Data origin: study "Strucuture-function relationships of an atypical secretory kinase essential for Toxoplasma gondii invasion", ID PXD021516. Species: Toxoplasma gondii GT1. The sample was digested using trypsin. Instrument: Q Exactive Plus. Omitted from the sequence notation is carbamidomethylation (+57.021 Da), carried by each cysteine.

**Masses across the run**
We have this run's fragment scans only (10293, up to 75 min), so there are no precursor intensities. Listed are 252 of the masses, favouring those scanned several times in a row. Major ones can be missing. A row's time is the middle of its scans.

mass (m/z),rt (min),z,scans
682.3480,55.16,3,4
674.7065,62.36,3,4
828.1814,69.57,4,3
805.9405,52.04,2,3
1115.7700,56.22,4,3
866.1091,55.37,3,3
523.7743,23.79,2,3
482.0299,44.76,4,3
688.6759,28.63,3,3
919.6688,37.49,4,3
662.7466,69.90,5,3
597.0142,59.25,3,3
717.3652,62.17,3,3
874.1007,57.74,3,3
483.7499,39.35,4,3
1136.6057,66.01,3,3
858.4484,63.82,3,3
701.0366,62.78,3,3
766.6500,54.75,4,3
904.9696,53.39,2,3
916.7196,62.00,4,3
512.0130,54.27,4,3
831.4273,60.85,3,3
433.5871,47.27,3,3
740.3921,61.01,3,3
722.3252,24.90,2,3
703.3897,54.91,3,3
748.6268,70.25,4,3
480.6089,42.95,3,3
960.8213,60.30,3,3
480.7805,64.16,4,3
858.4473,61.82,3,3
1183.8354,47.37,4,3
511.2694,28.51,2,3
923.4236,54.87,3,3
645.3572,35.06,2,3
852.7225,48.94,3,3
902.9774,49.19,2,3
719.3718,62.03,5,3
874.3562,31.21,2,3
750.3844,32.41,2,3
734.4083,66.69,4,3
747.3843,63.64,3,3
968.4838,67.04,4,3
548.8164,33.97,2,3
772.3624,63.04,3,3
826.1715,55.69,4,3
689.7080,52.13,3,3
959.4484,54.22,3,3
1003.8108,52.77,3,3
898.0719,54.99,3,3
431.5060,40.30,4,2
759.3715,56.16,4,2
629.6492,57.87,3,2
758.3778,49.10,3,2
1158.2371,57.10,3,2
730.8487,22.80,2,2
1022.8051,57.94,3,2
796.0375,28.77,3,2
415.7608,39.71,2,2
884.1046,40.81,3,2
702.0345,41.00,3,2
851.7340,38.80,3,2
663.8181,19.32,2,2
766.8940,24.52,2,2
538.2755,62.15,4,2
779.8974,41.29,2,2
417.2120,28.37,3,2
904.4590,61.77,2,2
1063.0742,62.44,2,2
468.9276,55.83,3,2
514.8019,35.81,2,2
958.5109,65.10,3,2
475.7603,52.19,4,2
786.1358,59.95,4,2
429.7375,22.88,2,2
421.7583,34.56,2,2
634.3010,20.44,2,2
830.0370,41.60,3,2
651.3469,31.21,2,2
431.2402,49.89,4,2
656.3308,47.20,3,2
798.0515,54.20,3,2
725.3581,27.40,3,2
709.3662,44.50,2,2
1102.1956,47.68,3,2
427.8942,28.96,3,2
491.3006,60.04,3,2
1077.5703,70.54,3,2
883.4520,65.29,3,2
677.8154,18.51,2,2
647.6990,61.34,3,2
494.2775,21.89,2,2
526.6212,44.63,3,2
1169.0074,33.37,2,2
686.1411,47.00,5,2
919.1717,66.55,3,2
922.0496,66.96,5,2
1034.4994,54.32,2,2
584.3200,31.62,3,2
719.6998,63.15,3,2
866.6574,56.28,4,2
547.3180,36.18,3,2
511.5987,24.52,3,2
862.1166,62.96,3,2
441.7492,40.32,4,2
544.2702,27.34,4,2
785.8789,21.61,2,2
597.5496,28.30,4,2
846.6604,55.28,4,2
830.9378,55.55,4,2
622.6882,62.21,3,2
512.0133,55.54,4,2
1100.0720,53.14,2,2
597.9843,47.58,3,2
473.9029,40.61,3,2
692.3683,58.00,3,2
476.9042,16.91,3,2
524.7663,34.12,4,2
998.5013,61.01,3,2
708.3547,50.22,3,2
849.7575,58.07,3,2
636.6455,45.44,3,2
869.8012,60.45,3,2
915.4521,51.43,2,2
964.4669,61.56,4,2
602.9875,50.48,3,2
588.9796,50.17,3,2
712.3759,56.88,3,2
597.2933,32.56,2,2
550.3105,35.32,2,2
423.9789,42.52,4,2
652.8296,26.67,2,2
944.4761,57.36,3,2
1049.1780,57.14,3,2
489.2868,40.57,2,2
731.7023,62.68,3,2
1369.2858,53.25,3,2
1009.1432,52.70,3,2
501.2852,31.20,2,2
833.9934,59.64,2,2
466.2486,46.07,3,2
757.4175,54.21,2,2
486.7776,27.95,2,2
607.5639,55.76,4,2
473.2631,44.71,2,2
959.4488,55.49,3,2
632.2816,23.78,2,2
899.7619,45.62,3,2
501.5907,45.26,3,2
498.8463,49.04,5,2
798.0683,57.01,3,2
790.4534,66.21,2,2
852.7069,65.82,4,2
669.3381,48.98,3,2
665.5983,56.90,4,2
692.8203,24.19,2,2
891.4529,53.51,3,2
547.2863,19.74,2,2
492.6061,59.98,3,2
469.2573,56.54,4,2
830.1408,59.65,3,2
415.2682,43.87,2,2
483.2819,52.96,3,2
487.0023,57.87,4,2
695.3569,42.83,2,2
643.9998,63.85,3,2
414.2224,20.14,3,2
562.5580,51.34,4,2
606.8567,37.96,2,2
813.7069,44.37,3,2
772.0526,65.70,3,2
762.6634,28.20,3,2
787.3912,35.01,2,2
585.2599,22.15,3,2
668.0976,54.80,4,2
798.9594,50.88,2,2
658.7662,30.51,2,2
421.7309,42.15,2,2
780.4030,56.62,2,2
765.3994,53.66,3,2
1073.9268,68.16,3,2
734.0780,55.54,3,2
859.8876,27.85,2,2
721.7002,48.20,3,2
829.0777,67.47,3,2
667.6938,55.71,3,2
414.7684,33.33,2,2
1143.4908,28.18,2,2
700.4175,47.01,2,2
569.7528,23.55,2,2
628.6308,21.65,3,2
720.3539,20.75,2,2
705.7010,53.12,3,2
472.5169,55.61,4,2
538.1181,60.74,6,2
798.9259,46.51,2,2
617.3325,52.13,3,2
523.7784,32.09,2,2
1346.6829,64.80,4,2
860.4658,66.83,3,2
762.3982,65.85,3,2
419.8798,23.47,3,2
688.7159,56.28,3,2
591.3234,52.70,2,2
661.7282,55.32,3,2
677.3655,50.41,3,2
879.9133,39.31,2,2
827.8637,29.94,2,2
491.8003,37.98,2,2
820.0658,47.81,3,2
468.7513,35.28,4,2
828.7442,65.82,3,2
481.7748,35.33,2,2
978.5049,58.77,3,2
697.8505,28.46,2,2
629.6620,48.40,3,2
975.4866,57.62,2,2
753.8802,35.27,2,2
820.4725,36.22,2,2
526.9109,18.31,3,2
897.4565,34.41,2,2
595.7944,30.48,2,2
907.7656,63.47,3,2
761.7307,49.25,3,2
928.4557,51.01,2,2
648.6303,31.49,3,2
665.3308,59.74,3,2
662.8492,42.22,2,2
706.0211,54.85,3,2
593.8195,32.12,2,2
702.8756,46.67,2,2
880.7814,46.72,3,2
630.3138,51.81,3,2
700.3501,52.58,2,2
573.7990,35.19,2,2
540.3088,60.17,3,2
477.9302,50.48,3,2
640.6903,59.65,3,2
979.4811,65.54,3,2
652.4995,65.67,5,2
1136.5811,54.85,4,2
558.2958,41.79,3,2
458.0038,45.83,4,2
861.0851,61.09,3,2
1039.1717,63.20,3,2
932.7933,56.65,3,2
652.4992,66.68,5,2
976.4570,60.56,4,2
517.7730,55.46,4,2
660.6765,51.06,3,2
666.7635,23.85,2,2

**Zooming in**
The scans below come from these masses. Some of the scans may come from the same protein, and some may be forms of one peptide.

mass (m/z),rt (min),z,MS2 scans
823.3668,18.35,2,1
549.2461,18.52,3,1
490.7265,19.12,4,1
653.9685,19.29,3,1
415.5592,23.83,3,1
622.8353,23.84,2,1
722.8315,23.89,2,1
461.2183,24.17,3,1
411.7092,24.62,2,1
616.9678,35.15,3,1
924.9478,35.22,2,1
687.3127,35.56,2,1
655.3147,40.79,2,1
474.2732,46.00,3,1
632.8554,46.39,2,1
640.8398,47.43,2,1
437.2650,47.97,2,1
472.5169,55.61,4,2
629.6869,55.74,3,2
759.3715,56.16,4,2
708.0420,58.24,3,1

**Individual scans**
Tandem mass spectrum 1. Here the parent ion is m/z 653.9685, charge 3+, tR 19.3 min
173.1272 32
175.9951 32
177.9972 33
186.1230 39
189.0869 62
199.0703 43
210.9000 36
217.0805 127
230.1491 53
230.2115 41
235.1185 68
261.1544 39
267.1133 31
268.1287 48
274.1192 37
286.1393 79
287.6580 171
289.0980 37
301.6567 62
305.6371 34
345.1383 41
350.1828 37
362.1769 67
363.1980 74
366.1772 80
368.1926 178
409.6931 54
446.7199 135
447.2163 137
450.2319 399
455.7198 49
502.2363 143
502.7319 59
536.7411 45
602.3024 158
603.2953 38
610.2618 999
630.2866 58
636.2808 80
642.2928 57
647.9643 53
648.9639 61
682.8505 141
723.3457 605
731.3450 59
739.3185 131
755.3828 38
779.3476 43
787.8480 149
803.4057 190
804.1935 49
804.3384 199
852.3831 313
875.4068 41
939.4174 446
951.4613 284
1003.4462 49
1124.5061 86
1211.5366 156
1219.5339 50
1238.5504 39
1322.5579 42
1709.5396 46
Rank 1: EGKAPHESGQSELCSSTR - very strong, 99%
From: Glucose-6-phosphate isomerase (TGGT1_283780, S7W2U8)
Peaks accounted for: 186.1230: internal GK, 189.0869: internal ST, 199.0703: internal ES-H2O, 217.0805: internal ES, 235.1185: internal PH, 301.6567: b6-H2O(2+), 305.6371: y5(2+), 345.1383: internal QSE, 362.1769: y6(2+), 363.1980: y3, 366.1772: b7-H2O(2+), 368.1926: b4-H2O, 409.6931: b8-H2O(2+), 447.2163: b9(2+), 450.2319: y4, 502.2363: b10-H2O(2+), 502.7319: b10-NH3(2+), 602.3024: b6-H2O, 603.2953: b6-NH3, 610.2618: y5, 647.9643: precursor-H2O(3+), 723.3457: y6, 731.3450: b7-H2O, 739.3185: y13(2+), 779.3476: y14-NH3(2+), 787.8480: y14(2+), 852.3831: y7, 875.4068: b9-H2O, 939.4174: y8, 1003.4462: b10-H2O, 1124.5061: y10, 1211.5366: y11, 1219.5339: b12-H2O, 1322.5579: y12-H2O

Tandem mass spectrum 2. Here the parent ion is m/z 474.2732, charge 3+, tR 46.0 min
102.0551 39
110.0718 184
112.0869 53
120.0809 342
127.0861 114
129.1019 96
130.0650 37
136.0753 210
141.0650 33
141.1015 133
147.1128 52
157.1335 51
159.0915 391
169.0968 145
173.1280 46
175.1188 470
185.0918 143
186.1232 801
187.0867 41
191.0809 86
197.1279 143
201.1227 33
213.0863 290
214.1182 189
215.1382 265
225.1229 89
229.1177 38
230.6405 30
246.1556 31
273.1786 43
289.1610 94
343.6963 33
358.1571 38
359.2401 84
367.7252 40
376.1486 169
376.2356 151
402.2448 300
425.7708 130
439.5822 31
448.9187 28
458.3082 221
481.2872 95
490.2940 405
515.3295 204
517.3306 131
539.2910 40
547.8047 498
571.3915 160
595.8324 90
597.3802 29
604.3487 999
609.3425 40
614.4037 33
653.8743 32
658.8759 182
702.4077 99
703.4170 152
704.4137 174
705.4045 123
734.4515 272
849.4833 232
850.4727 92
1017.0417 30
Rank 1: NVLDEVHAVLRR - very strong, 99%
From: Glucose-6-phosphate isomerase (TGGT1_283780, S7W2U8)
Peaks accounted for: 102.0551: imm. E, 110.0718: imm. H, 112.0869: imm. R-NH3, 175.1188: y1, 186.1232: a2, 201.1227: internal LD-CO, 214.1182: b2, 229.1177: internal LD, 358.1571: internal LDE, 367.7252: y6-NH3(2+), 376.2356: y6(2+), 425.7708: y7(2+), 481.2872: y8-H2O(2+), 490.2940: y8(2+), 539.2910: y9-NH3(2+), 547.8047: y9(2+), 595.8324: y10-NH3(2+), 597.3802: y5-NH3, 604.3487: y10(2+), 614.4037: y5, 653.8743: y11(2+), 734.4515: y6-NH3

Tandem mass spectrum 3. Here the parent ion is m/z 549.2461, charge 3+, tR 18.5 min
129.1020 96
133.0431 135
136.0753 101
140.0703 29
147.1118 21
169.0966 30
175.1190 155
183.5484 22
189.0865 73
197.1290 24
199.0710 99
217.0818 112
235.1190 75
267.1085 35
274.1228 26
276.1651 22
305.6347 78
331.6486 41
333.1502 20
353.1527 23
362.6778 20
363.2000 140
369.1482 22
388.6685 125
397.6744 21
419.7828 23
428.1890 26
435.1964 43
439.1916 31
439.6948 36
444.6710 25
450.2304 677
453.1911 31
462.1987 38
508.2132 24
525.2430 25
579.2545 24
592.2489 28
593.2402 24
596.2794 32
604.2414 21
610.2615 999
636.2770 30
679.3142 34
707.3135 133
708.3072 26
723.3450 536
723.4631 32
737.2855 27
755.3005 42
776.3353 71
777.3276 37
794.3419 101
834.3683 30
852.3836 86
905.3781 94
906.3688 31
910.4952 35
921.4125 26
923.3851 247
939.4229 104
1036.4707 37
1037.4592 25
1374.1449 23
Compared with scan 1, the neutral mass is about 314.17 Da lighter. Shared peaks include that scan's y3, y4, y5, y5(2+), y6, y7 and y8.
Rank 1: APHESGQSELCSSTR - very strong, 99%
From: Glucose-6-phosphate isomerase (TGGT1_283780, S7W2U8)
Peaks accounted for: 133.0431: imm. C(cam), 169.0966: b2, 175.1190: y1, 189.0865: internal ST, 199.0710: internal ES-H2O, 217.0818: internal ES, 235.1190: internal PH, 267.1085: internal HE, 274.1228: internal LC, 276.1651: y2, 305.6347: y5(2+), 363.2000: y3, 388.6685: b8-H2O(2+), 397.6744: b8(2+), 435.1964: b4, 450.2304: y4, 453.1911: b9-H2O(2+), 462.1987: b9(2+), 508.2132: internal PHESG, 525.2430: y9-H2O(2+), 579.2545: b6, 592.2489: y5-H2O, 593.2402: y5-NH3, 610.2615: y5, 636.2770: internal PHESGQ, 679.3142: a7, 707.3135: b7, 723.3450: y6, 776.3353: b8-H2O, 777.3276: b8-NH3, 794.3419: b8, 834.3683: y7-H2O, 852.3836: y7, 905.3781: b9-H2O, 906.3688: b9-NH3, 921.4125: y8-H2O, 923.3851: b9, 939.4229: y8, 1036.4707: b10

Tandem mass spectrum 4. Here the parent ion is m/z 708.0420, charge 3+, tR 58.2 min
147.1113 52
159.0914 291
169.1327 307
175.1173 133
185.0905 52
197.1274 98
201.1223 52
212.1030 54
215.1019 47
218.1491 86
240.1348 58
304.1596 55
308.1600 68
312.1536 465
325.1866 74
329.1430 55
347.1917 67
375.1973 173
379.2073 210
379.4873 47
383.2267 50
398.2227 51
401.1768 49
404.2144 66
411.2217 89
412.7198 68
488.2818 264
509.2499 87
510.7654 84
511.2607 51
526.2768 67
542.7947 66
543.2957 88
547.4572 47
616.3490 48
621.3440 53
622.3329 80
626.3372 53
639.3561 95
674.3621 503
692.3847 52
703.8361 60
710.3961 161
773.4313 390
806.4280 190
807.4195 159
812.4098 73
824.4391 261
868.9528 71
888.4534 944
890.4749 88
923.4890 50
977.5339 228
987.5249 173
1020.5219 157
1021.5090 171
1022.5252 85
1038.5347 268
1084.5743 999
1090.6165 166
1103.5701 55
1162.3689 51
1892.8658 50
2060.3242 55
Rank 1: QIHFLANVDPVDVWLAER - very strong, 99%
From: Glucose-6-phosphate isomerase (TGGT1_283780, S7W2U8)
Peaks accounted for: 159.0914: imm. W, 169.1327: internal PV-CO, 175.1173: y1, 197.1274: internal PV, 215.1019: internal VD, 304.1596: y2, 312.1536: internal VDP, 329.1430: internal NVD, 347.1917: b6-NH3(2+), 375.1973: y3, 379.2073: b3, 404.2144: b7-NH3(2+), 411.2217: internal VDPV, 412.7198: b7(2+), 488.2818: y4, 509.2499: b4-NH3, 510.7654: b9-H2O(2+), 511.2607: b9-NH3(2+), 526.2768: b4, 542.7947: y9(2+), 543.2957: y9(2+) 13C, 621.3440: b5-H2O, 622.3329: b5-NH3, 639.3561: b5, 674.3621: y5, 692.3847: b6-H2O, 710.3961: b6, 773.4313: y6, 806.4280: b7-H2O, 807.4195: b7-NH3, 824.4391: b7, 888.4534: y7, 987.5249: y8, 1020.5219: b9-H2O, 1021.5090: b9-NH3, 1038.5347: b9, 1084.5743: y9

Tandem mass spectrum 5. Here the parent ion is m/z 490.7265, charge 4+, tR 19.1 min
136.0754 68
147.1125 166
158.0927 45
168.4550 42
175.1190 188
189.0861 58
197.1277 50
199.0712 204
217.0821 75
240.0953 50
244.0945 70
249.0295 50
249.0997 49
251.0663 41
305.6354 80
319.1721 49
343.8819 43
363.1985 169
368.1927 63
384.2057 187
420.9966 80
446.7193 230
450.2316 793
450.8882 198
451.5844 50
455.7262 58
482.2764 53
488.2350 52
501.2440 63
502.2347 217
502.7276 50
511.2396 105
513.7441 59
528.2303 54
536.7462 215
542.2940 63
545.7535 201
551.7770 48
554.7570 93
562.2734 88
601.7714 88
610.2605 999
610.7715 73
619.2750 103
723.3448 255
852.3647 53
Same neutral mass as scan 1, at another charge and at about the same time. Recurring here: that scan's y3, y4, y5, y5(2+) and y6.
Rank 1: EGKAPHESGQSELCSSTR - strong, 90%
From: Glucose-6-phosphate isomerase (TGGT1_283780, S7W2U8)
Peaks accounted for: 158.0927: y1-NH3, 175.1190: y1, 189.0861: internal ST, 199.0712: internal ES-H2O, 217.0821: internal ES, 305.6354: y5(2+), 363.1985: y3, 368.1927: b4-H2O, 450.2316: y4, 450.8882: b13(3+), 502.2347: b10-H2O(2+), 502.7276: b10-NH3(2+), 511.2396: b10(2+), 545.7535: b11-H2O(2+), 554.7570: b11(2+), 610.2605: y5, 610.7715: b12-NH3(2+), 619.2750: b12(2+), 723.3448: y6

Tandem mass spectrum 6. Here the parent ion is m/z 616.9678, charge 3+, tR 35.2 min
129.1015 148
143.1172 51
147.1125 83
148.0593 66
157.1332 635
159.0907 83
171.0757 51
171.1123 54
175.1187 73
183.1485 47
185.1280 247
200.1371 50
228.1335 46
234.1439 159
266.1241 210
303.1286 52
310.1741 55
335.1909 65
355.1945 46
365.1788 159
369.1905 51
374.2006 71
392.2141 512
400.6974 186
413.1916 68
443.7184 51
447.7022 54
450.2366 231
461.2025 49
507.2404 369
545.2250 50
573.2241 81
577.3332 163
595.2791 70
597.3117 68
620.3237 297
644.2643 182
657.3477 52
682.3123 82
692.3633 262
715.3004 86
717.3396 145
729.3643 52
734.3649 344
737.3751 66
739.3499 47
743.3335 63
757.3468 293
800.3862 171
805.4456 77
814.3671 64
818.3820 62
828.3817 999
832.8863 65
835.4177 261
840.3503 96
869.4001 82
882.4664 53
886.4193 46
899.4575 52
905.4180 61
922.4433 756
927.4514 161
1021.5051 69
Rank 1: ALGAHFCAVSTNLDGTSK - very strong, 99%
From: Glucose-6-phosphate isomerase (TGGT1_283780, S7W2U8)
Peaks accounted for: 129.1015: y1-H2O, 143.1172: internal LG-CO, 147.1125: y1, 157.1332: a2, 171.1123: internal LG, 185.1280: b2, 200.1371: internal NL-CO, 228.1335: internal NL, 234.1439: y2, 266.1241: internal GAH, 303.1286: internal STN, 335.1909: y3, 374.2006: y4-H2O, 392.2141: y4, 413.1916: internal GAHF, 507.2404: y5, 597.3117: b6, 620.3237: y6, 717.3396: y7-NH3, 734.3649: y7, 757.3468: b7, 800.3862: a8, 818.3820: y8-NH3, 828.3817: b8, 832.8863: y16(2+), 835.4177: y8, 899.4575: a9, 905.4180: y9-NH3, 922.4433: y9, 927.4514: b9, 1021.5051: y10

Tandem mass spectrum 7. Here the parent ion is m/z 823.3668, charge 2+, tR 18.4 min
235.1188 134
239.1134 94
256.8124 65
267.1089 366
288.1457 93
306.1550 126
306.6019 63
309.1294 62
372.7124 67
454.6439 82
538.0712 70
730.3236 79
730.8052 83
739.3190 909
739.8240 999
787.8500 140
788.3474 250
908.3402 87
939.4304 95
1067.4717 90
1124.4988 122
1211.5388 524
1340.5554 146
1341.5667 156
Compared with scan 1, the neutral mass is about 314.16 Da lighter. Recurring here: that scan's y8, y10, y11, y13(2+) and y14(2+).
Rank 1: APHESGQSELCSSTR - very strong, 99%
From: Glucose-6-phosphate isomerase (TGGT1_283780, S7W2U8)
Peaks accounted for: 235.1188: internal PH, 239.1134: internal HE-CO, 267.1089: internal HE, 288.1457: b3-H2O, 306.1550: b3, 730.3236: y13-H2O(2+), 730.8052: y13-NH3(2+), 739.3190: y13(2+), 739.8240: y13(2+) 13C, 787.8500: y14(2+), 788.3474: y14(2+) 13C, 939.4304: y8, 1067.4717: y9, 1124.4988: y10, 1211.5388: y11, 1340.5554: y12, 1341.5667: y12 13C

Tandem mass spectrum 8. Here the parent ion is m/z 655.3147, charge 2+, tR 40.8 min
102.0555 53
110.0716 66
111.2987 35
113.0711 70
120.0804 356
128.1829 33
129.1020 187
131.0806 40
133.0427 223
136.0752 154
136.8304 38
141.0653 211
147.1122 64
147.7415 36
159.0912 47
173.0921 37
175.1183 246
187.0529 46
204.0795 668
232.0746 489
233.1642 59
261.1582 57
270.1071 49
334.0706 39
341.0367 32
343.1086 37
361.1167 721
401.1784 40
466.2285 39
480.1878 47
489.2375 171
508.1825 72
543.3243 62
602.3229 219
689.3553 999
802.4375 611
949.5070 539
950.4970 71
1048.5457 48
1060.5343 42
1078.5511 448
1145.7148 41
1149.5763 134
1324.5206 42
Rank 1: CAEFLSLANER - very strong, 99%
From: Uncharacterized protein (TGGT1_258170, A0A125YG76)
Peaks accounted for: 102.0555: imm. E, 120.0804: imm. F, 133.0427: a1, 175.1183: y1, 204.0795: a2, 232.0746: b2, 233.1642: internal FL-CO, 261.1582: internal FL, 343.1086: b3-H2O, 361.1167: b3, 401.1784: y3-NH3, 480.1878: a4, 489.2375: y4, 508.1825: b4, 602.3229: y5, 689.3553: y6, 802.4375: y7, 949.5070: y8, 1060.5343: y9-H2O, 1078.5511: y9, 1149.5763: y10

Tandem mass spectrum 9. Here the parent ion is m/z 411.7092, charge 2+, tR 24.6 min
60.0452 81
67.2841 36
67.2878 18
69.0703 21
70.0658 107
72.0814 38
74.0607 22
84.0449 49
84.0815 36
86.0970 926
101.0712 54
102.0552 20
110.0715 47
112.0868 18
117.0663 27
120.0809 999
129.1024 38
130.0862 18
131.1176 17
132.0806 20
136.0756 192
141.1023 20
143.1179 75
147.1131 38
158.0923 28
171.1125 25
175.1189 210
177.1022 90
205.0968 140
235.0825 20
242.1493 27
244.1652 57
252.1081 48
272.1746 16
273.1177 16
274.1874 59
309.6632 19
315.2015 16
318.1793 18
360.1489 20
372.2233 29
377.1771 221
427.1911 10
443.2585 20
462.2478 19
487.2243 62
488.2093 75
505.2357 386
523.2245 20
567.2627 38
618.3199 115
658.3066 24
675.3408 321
Rank 1: FGIQSDR - very strong, 99%
From: Glucose-6-phosphate isomerase (TGGT1_283780, S7W2U8)
Peaks accounted for: 60.0452: imm. S, 84.0449: imm. Q-NH3, 86.0970: imm. L/I, 101.0712: imm. Q, 112.0868: imm. R-NH3, 120.0809: imm. F, 143.1179: internal GI-CO, 158.0923: y1-NH3, 171.1125: internal GI, 175.1189: y1, 177.1022: a2, 205.0968: b2, 242.1493: internal IQ, 273.1177: y2-NH3, 309.6632: y5(2+), 318.1793: b3, 360.1489: y3-NH3, 377.1771: y3, 487.2243: y4-H2O, 488.2093: y4-NH3, 505.2357: y4, 618.3199: y5, 675.3408: y6

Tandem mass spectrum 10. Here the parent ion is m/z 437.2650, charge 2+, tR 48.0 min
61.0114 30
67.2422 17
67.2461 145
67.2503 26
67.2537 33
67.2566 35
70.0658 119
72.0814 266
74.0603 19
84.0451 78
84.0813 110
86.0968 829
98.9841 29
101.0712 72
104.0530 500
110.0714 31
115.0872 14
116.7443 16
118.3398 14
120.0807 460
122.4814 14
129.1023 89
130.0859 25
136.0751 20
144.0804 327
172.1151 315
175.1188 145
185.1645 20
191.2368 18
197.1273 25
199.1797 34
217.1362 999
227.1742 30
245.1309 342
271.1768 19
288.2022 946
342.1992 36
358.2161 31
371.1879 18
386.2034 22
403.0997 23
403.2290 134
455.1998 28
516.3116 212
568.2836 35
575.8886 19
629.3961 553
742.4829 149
Rank 1: MLLLDLR - very strong, 99%
From: TBC domain-containing protein (TGGT1_216430, S7UM25)
Peaks accounted for: 86.0968: imm. L/I, 104.0530: imm. M, 175.1188: y1, 199.1797: internal LL-CO, 217.1362: a2, 227.1742: internal LL, 245.1309: b2, 271.1768: y2-NH3, 288.2022: y2, 342.1992: internal LLD, 358.2161: b3, 386.2034: y3-NH3, 403.2290: y3, 516.3116: y4, 629.3961: y5, 742.4829: y6

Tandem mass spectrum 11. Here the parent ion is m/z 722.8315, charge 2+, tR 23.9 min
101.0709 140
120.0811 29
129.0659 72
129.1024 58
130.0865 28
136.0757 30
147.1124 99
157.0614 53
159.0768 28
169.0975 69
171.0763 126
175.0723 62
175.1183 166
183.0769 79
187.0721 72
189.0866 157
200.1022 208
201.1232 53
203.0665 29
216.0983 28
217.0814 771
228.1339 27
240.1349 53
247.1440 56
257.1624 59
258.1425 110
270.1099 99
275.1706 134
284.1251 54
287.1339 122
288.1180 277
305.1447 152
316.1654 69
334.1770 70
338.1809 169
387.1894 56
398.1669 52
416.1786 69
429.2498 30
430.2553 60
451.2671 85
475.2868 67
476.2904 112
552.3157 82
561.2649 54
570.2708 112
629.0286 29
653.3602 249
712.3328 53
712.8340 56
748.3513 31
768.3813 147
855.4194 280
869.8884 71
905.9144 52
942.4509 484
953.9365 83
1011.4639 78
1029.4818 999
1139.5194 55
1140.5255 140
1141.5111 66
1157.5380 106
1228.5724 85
Rank 1: TDAQSSSDTTIYR - very strong, 99%
From: Uncharacterized protein (TGGT1_258170, A0A125YG76)
Peaks accounted for: 101.0709: imm. Q, 136.0757: imm. Y, 157.0614: internal SS-H2O, 159.0768: internal DA-CO, 175.0723: internal SS, 175.1183: y1, 187.0721: internal DA, 189.0866: a2, 200.1022: internal AQ, 203.0665: internal SD, 216.0983: internal QS, 217.0814: b2, 270.1099: b3-H2O, 287.1339: internal AQS, 288.1180: b3, 338.1809: y2, 398.1669: b4-H2O, 416.1786: b4, 451.2671: y3, 552.3157: y4, 570.2708: y10-H2O(2+), 653.3602: y5, 768.3813: y6, 855.4194: y7, 942.4509: y8, 1011.4639: y9-H2O, 1029.4818: y9, 1139.5194: y10-H2O, 1157.5380: y10, 1228.5724: y11

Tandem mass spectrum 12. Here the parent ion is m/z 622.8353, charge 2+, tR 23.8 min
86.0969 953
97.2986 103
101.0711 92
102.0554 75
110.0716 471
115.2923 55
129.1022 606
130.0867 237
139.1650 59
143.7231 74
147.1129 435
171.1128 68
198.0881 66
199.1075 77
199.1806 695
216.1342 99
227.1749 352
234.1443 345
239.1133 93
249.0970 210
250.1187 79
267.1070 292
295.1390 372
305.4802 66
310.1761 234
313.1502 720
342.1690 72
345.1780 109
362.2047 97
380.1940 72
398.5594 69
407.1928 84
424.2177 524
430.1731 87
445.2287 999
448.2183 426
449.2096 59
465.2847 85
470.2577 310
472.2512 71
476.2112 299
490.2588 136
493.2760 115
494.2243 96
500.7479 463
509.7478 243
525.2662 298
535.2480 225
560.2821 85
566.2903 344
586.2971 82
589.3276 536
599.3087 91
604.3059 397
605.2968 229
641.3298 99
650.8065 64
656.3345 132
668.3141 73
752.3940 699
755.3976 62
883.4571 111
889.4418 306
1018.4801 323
Rank 1: ILEHYVQQSK - very strong, 99%
From: Glucose-6-phosphate isomerase (TGGT1_283780, S7W2U8)
Peaks accounted for: 86.0969: imm. L/I, 101.0711: imm. Q, 102.0554: imm. E, 110.0716: imm. H, 129.1022: y1-H2O, 130.0867: y1-NH3, 147.1129: y1, 199.1806: a2, 216.1342: y2-H2O, 227.1749: b2, 234.1443: y2, 239.1133: internal EH-CO, 249.0970: internal EH-H2O, 267.1070: internal EH, 345.1780: y3-NH3, 362.2047: y3, 380.1940: internal LEH, 430.1731: internal EHY, 445.2287: y7(2+), 472.2512: y4-H2O, 490.2588: y4, 493.2760: b4, 500.7479: y8-H2O(2+), 509.7478: y8(2+), 566.2903: y9(2+), 589.3276: y5, 656.3345: b5, 752.3940: y6, 755.3976: b6, 883.4571: b7, 889.4418: y7, 1018.4801: y8

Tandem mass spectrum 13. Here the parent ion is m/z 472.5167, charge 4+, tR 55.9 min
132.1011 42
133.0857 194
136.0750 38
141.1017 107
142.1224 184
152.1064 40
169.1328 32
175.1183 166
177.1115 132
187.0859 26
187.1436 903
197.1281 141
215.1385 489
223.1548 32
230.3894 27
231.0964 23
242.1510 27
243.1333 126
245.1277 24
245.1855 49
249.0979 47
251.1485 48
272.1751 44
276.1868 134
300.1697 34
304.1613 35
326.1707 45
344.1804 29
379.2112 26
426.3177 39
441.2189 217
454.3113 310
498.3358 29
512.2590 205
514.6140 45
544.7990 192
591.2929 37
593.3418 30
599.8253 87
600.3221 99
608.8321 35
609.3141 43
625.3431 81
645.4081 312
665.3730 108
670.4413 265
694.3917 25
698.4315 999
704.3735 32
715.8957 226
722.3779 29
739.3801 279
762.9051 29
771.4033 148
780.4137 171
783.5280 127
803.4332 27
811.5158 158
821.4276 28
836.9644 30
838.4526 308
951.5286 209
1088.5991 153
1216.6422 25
Rank 1: ITLETLQHLVNLAHER - very strong, 99%
From: Glucose-6-phosphate isomerase (TGGT1_283780, S7W2U8)
Peaks accounted for: 175.1183: y1, 187.1436: a2, 197.1281: b2-H2O, 215.1385: b2, 223.1548: internal HL-CO, 231.0964: internal ET, 242.1510: internal LQ, 243.1333: internal LE, 251.1485: internal HL, 304.1613: y2, 326.1707: internal TLE-H2O, 344.1804: internal TLE, 379.2112: internal LQH, 441.2189: y3, 512.2590: y4, 544.7990: y9(2+), 599.8253: y10-H2O(2+), 600.3221: y10-NH3(2+), 608.8321: y10(2+), 625.3431: y5, 665.3730: y11(2+), 715.8957: y12(2+), 739.3801: y6, 771.4033: y13-H2O(2+), 780.4137: y13(2+), 821.4276: y7-NH3, 836.9644: y14(2+), 838.4526: y7, 951.5286: y8, 1088.5991: y9, 1216.6422: y10

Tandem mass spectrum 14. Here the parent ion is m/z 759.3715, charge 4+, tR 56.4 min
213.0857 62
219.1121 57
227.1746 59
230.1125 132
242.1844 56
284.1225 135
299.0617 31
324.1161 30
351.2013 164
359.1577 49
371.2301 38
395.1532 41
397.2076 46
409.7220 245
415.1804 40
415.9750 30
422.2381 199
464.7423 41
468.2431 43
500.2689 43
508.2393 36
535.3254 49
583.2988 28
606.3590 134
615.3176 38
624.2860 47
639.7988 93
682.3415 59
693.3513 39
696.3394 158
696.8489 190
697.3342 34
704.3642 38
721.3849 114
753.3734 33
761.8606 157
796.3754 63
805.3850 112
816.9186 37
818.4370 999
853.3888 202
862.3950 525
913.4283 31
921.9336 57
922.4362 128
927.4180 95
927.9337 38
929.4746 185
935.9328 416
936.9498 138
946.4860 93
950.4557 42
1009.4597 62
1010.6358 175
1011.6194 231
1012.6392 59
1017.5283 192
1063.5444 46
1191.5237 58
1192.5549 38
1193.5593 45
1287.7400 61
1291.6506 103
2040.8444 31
Rank 1: LKEEPVSNHDELMSNFFAQPDALAFGK - very strong, 99%
From: Glucose-6-phosphate isomerase (TGGT1_283780, S7W2U8)
Peaks accounted for: 213.0857: internal PD, 219.1121: internal FA, 242.1844: b2, 284.1225: internal PDA, 351.2013: y3, 371.2301: b3, 397.2076: internal PDAL, 409.7220: y8(2+), 422.2381: y4, 464.7423: y9-H2O(2+), 468.2431: internal PDALA, 500.2689: b4, 508.2393: b13(3+), 535.3254: y5, 606.3590: y6, 624.2860: b16(3+), 639.7988: b11(2+), 696.3394: b12(2+), 704.3642: y7-NH3, 721.3849: y7, 761.8606: b13(2+), 796.3754: b14-H2O(2+), 805.3850: b14(2+), 818.4370: y8, 853.3888: b15-H2O(2+), 862.3950: b15(2+), 927.4180: b16-NH3(2+), 929.4746: y9-NH3, 935.9328: b16(2+), 946.4860: y9, 1009.4597: b17(2+), 1017.5283: y10

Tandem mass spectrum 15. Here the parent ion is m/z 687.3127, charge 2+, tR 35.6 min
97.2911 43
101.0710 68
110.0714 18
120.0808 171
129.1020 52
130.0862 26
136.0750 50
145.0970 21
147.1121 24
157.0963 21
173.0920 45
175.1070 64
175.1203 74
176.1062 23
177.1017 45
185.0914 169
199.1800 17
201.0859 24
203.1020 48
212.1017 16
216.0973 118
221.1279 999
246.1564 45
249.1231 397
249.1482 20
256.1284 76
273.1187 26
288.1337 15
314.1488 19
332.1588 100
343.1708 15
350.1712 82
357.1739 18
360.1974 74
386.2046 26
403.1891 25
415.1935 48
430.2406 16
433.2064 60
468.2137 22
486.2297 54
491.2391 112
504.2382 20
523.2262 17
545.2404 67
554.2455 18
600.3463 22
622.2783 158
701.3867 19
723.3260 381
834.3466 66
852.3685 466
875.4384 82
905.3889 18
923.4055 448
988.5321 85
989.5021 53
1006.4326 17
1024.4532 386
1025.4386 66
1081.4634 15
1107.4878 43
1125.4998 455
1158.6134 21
Rank 1: TFTTAETMMNAR - very strong, 99%
From: Glucose-6-phosphate isomerase (TGGT1_283780, S7W2U8)
Peaks accounted for: 120.0808: imm. F, 145.0970: internal TA-CO, 173.0920: internal TA, 175.1070: internal TT-CO, 175.1203: y1, 185.0914: internal TT-H2O, 201.0859: internal AE, 203.1020: internal TT, 221.1279: a2, 246.1564: y2, 249.1231: b2, 332.1588: b3-H2O, 343.1708: y3-NH3, 350.1712: b3, 360.1974: y3, 433.2064: b4-H2O, 491.2391: y4, 554.2455: y10-H2O(2+), 622.2783: y5, 723.3260: y6, 852.3685: y7, 905.3889: y8-H2O, 923.4055: y8, 1024.4532: y9, 1107.4878: y10-H2O, 1125.4998: y10

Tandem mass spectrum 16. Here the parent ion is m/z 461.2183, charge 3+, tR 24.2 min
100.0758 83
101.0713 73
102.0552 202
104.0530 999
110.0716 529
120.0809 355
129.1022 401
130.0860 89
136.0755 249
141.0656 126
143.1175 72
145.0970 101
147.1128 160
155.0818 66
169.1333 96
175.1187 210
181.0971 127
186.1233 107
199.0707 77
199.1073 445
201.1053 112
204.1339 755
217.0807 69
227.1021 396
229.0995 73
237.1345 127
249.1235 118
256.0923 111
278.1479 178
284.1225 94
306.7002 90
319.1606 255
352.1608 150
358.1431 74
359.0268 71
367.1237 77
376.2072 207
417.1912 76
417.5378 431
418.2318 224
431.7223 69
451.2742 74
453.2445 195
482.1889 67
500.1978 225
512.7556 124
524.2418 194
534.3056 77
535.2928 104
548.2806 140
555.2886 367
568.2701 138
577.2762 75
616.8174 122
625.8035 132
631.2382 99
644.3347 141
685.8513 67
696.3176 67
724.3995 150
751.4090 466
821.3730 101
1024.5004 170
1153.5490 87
Rank 1: MPEGSEPVHVDGK - very strong, 99%
From: Glucose-6-phosphate isomerase (TGGT1_283780, S7W2U8)
Peaks accounted for: 102.0552: imm. E, 104.0530: imm. M, 110.0716: imm. H, 129.1022: y1-H2O, 130.0860: y1-NH3, 147.1128: y1, 186.1233: y2-H2O, 199.0707: internal SE-H2O, 199.1073: internal PE-CO, 201.1053: a2, 204.1339: y2, 217.0807: internal SE, 227.1021: internal PE, 229.0995: b2, 237.1345: internal VH, 278.1479: y5(2+), 284.1225: internal PEG, 319.1606: y3, 352.1608: internal HVD, 358.1431: b3, 376.2072: y7(2+), 417.5378: y12(3+), 418.2318: y4, 431.7223: y8-H2O(2+), 500.1978: internal PEGSE, 512.7556: y10(2+), 548.2806: internal PVHVD, 555.2886: y5, 568.2701: y11-H2O(2+), 577.2762: y11(2+), 625.8035: y12(2+), 631.2382: b6, 751.4090: y7, 1024.5004: y10, 1153.5490: y11

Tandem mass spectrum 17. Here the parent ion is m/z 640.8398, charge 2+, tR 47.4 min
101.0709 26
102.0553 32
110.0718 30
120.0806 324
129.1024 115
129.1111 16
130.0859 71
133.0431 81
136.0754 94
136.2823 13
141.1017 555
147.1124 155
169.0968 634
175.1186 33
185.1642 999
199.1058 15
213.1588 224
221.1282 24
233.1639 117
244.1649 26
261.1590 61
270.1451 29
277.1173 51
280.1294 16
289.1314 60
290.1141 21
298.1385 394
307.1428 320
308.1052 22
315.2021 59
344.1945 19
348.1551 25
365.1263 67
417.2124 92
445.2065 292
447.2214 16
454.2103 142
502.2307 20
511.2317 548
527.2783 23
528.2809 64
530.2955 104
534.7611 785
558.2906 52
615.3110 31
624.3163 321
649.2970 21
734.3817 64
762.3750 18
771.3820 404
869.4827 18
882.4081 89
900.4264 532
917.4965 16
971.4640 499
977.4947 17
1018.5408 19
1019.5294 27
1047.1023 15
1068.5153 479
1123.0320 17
Rank 1: VIPAEFIGFCK - very strong, 99%
From: Glucose-6-phosphate isomerase (TGGT1_283780, S7W2U8)
Peaks accounted for: 102.0553: imm. E, 120.0806: imm. F, 129.1024: y1-H2O, 130.0859: y1-NH3, 133.0431: imm. C(cam), 141.1017: internal PA-CO, 147.1124: y1, 169.0968: internal PA, 185.1642: a2, 213.1588: b2, 233.1639: internal FI-CO, 261.1590: internal FI, 277.1173: internal EF, 280.1294: internal PAE-H2O, 289.1314: y2-H2O, 290.1141: y2-NH3, 298.1385: internal PAE, 307.1428: y2, 308.1052: internal FC, 348.1551: internal AEF, 365.1263: internal GFC, 445.2065: internal PAEF, 447.2214: internal EFIG, 454.2103: y3, 511.2317: y4, 534.7611: y9(2+), 558.2906: internal PAEFI, 615.3110: internal PAEFIG, 624.3163: y5, 771.3820: y6, 882.4081: y7-H2O, 900.4264: y7, 971.4640: y8, 1068.5153: y9

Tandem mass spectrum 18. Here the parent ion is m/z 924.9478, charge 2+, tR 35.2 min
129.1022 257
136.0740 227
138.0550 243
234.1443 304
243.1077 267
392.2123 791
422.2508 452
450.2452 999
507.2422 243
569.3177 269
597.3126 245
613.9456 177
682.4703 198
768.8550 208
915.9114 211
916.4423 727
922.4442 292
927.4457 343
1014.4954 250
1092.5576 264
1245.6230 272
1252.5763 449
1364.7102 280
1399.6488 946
Same neutral mass as scan 6, at another charge and at about the same time. The peaks in common include scan 6's b6, b9, y2, y4, y5 and y9.
Rank 1: ALGAHFCAVSTNLDGTSK - very strong, 99%
From: Glucose-6-phosphate isomerase (TGGT1_283780, S7W2U8)
Peaks accounted for: 129.1022: y1-H2O, 234.1443: y2, 392.2123: y4, 422.2508: a5, 450.2452: b5, 507.2422: y5, 569.3177: a6, 597.3126: b6, 768.8550: y14(2+), 916.4423: precursor-NH3(2+), 922.4442: y9, 927.4457: b9, 1092.5576: y11, 1252.5763: y12, 1399.6488: y13

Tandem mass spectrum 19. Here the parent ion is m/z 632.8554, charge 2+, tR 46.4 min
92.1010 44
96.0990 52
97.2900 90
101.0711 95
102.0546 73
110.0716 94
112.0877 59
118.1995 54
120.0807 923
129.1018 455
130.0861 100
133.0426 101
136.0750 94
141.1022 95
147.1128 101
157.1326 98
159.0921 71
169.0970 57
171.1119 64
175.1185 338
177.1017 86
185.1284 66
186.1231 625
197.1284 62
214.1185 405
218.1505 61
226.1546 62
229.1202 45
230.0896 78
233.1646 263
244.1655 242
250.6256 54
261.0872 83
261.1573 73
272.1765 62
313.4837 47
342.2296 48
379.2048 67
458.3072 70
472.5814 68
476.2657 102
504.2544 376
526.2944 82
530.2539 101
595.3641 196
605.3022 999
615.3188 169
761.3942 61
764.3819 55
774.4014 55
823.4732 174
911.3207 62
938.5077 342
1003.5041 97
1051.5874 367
Against scan 2, the neutral mass is about 156.10 Da lighter. Shared peaks include scan 2's b2 and y1. Shifted by that mass, divided by the ion's charge: that scan's y5 to 458.3072 (y4 here), y10(2+) to 526.2944 (y9(2+) here).
Rank 1: NVLDEVHAVLR - very strong, 99%
From: Glucose-6-phosphate isomerase (TGGT1_283780, S7W2U8)
Peaks accounted for: 102.0546: imm. E, 110.0716: imm. H, 112.0877: imm. R-NH3, 175.1185: y1, 186.1231: a2, 214.1185: b2, 458.3072: y4, 526.2944: y9(2+), 595.3641: y5, 823.4732: y7, 938.5077: y8, 1051.5874: y9

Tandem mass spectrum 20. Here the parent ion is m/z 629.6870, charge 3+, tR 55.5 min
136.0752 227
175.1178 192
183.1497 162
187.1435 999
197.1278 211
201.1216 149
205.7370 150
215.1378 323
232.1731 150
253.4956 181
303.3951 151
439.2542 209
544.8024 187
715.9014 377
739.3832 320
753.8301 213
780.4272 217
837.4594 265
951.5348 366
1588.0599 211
Same neutral mass as scan 13, at another charge and at about the same time. Shared peaks include scan 13's b2, y1, y6, y8, y9(2+), y12(2+) and y13(2+).
Rank 1: ITLETLQHLVNLAHER - strong, 90%
From: Glucose-6-phosphate isomerase (TGGT1_283780, S7W2U8)
Peaks accounted for: 175.1178: y1, 187.1435: a2, 197.1278: b2-H2O, 215.1378: b2, 439.2542: b4-H2O, 544.8024: y9(2+), 715.9014: y12(2+), 739.3832: y6, 780.4272: y13(2+), 951.5348: y8

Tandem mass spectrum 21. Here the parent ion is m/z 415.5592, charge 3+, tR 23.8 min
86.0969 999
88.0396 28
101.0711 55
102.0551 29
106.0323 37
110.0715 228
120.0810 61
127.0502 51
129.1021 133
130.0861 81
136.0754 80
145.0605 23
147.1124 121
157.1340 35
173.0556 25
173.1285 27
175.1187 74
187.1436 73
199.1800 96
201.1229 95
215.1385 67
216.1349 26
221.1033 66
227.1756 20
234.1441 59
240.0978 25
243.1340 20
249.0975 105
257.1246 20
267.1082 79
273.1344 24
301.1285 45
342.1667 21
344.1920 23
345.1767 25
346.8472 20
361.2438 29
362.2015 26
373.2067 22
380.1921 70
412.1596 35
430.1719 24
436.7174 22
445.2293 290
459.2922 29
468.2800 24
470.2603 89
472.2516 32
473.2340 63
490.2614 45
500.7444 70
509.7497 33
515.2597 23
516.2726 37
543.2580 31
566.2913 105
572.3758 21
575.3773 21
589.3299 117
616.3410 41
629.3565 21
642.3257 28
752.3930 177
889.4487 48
The same neutral mass as scan 12, in a different charge state and at about the same time. Recurring here: that scan's y3, y4, y5, y6, y7, y7(2+), y8(2+) and y9(2+).
Rank 1: ILEHYVQQSK - very strong, 99%
From: Glucose-6-phosphate isomerase (TGGT1_283780, S7W2U8)
Peaks accounted for: 86.0969: imm. L/I, 101.0711: imm. Q, 102.0551: imm. E, 110.0715: imm. H, 129.1021: y1-H2O, 130.0861: y1-NH3, 136.0754: imm. Y, 147.1124: y1, 199.1800: a2, 215.1385: internal LE-CO, 216.1349: y2-H2O, 227.1756: b2, 234.1441: y2, 243.1340: internal LE, 249.0975: internal EH-H2O, 257.1246: internal QQ, 267.1082: internal EH, 273.1344: internal HY-CO, 301.1285: internal HY, 344.1920: y3-H2O, 345.1767: y3-NH3, 362.2015: y3, 380.1921: internal LEH, 412.1596: internal EHY-H2O, 430.1719: internal EHY, 436.7174: y7-NH3(2+), 445.2293: y7(2+), 472.2516: y4-H2O, 473.2340: y4-NH3, 490.2614: y4, 500.7444: y8-H2O(2+), 509.7497: y8(2+), 543.2580: internal LEHY, 566.2913: y9(2+), 589.3299: y5, 752.3930: y6, 889.4487: y7

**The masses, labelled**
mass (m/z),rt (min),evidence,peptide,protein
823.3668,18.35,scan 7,APHESGQSELCSSTR,Glucose-6-phosphate isomerase (S7W2U8)
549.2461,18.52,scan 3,APHESGQSELCSSTR,Glucose-6-phosphate isomerase (S7W2U8)
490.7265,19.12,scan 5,EGKAPHESGQSELCSSTR,Glucose-6-phosphate isomerase (S7W2U8)
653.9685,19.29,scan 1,EGKAPHESGQSELCSSTR,Glucose-6-phosphate isomerase (S7W2U8)
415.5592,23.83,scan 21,ILEHYVQQSK,Glucose-6-phosphate isomerase (S7W2U8)
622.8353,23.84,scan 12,ILEHYVQQSK,Glucose-6-phosphate isomerase (S7W2U8)
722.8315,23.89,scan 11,TDAQSSSDTTIYR,Uncharacterized protein (A0A125YG76)
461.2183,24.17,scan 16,MPEGSEPVHVDGK,Glucose-6-phosphate isomerase (S7W2U8)
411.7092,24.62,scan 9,FGIQSDR,Glucose-6-phosphate isomerase (S7W2U8)
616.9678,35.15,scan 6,ALGAHFCAVSTNLDGTSK,Glucose-6-phosphate isomerase (S7W2U8)
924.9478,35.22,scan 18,ALGAHFCAVSTNLDGTSK,Glucose-6-phosphate isomerase (S7W2U8)
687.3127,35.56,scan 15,TFTTAETMMNAR,Glucose-6-phosphate isomerase (S7W2U8)
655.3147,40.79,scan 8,CAEFLSLANER,Uncharacterized protein (A0A125YG76)
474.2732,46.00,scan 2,NVLDEVHAVLRR,Glucose-6-phosphate isomerase (S7W2U8)
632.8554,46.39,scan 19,NVLDEVHAVLR,Glucose-6-phosphate isomerase (S7W2U8)
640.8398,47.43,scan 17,VIPAEFIGFCK,Glucose-6-phosphate isomerase (S7W2U8)
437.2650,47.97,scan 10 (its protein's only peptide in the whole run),MLLLDLR,TBC domain-containing protein (S7UM25) (rests on one peptide)
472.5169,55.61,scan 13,ITLETLQHLVNLAHER,Glucose-6-phosphate isomerase (S7W2U8)
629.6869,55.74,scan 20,ITLETLQHLVNLAHER,Glucose-6-phosphate isomerase (S7W2U8)
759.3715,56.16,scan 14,LKEEPVSNHDELMSNFFAQPDALAFGK,Glucose-6-phosphate isomerase (S7W2U8)
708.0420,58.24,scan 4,QIHFLANVDPVDVWLAER,Glucose-6-phosphate isomerase (S7W2U8)

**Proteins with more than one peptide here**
- Scans 1, 2, 3, 4, 5, 6, 7, 9, 12, 13, 14, 15, 16, 17, 18, 19, 20 and 21: 13 peptides of Glucose-6-phosphate isomerase (TGGT1_283780, S7W2U8). These scans cover residues 155-170, 200-224, 281-298, 313-324, 340-364, 503-513, 520-546, 632-649 and 651-660 of its 661 residues.
- Scans 8 and 11: 2 peptides of Uncharacterized protein (TGGT1_258170, A0A125YG76). These scans cover residues 366-378 and 387-397 of its 408 residues.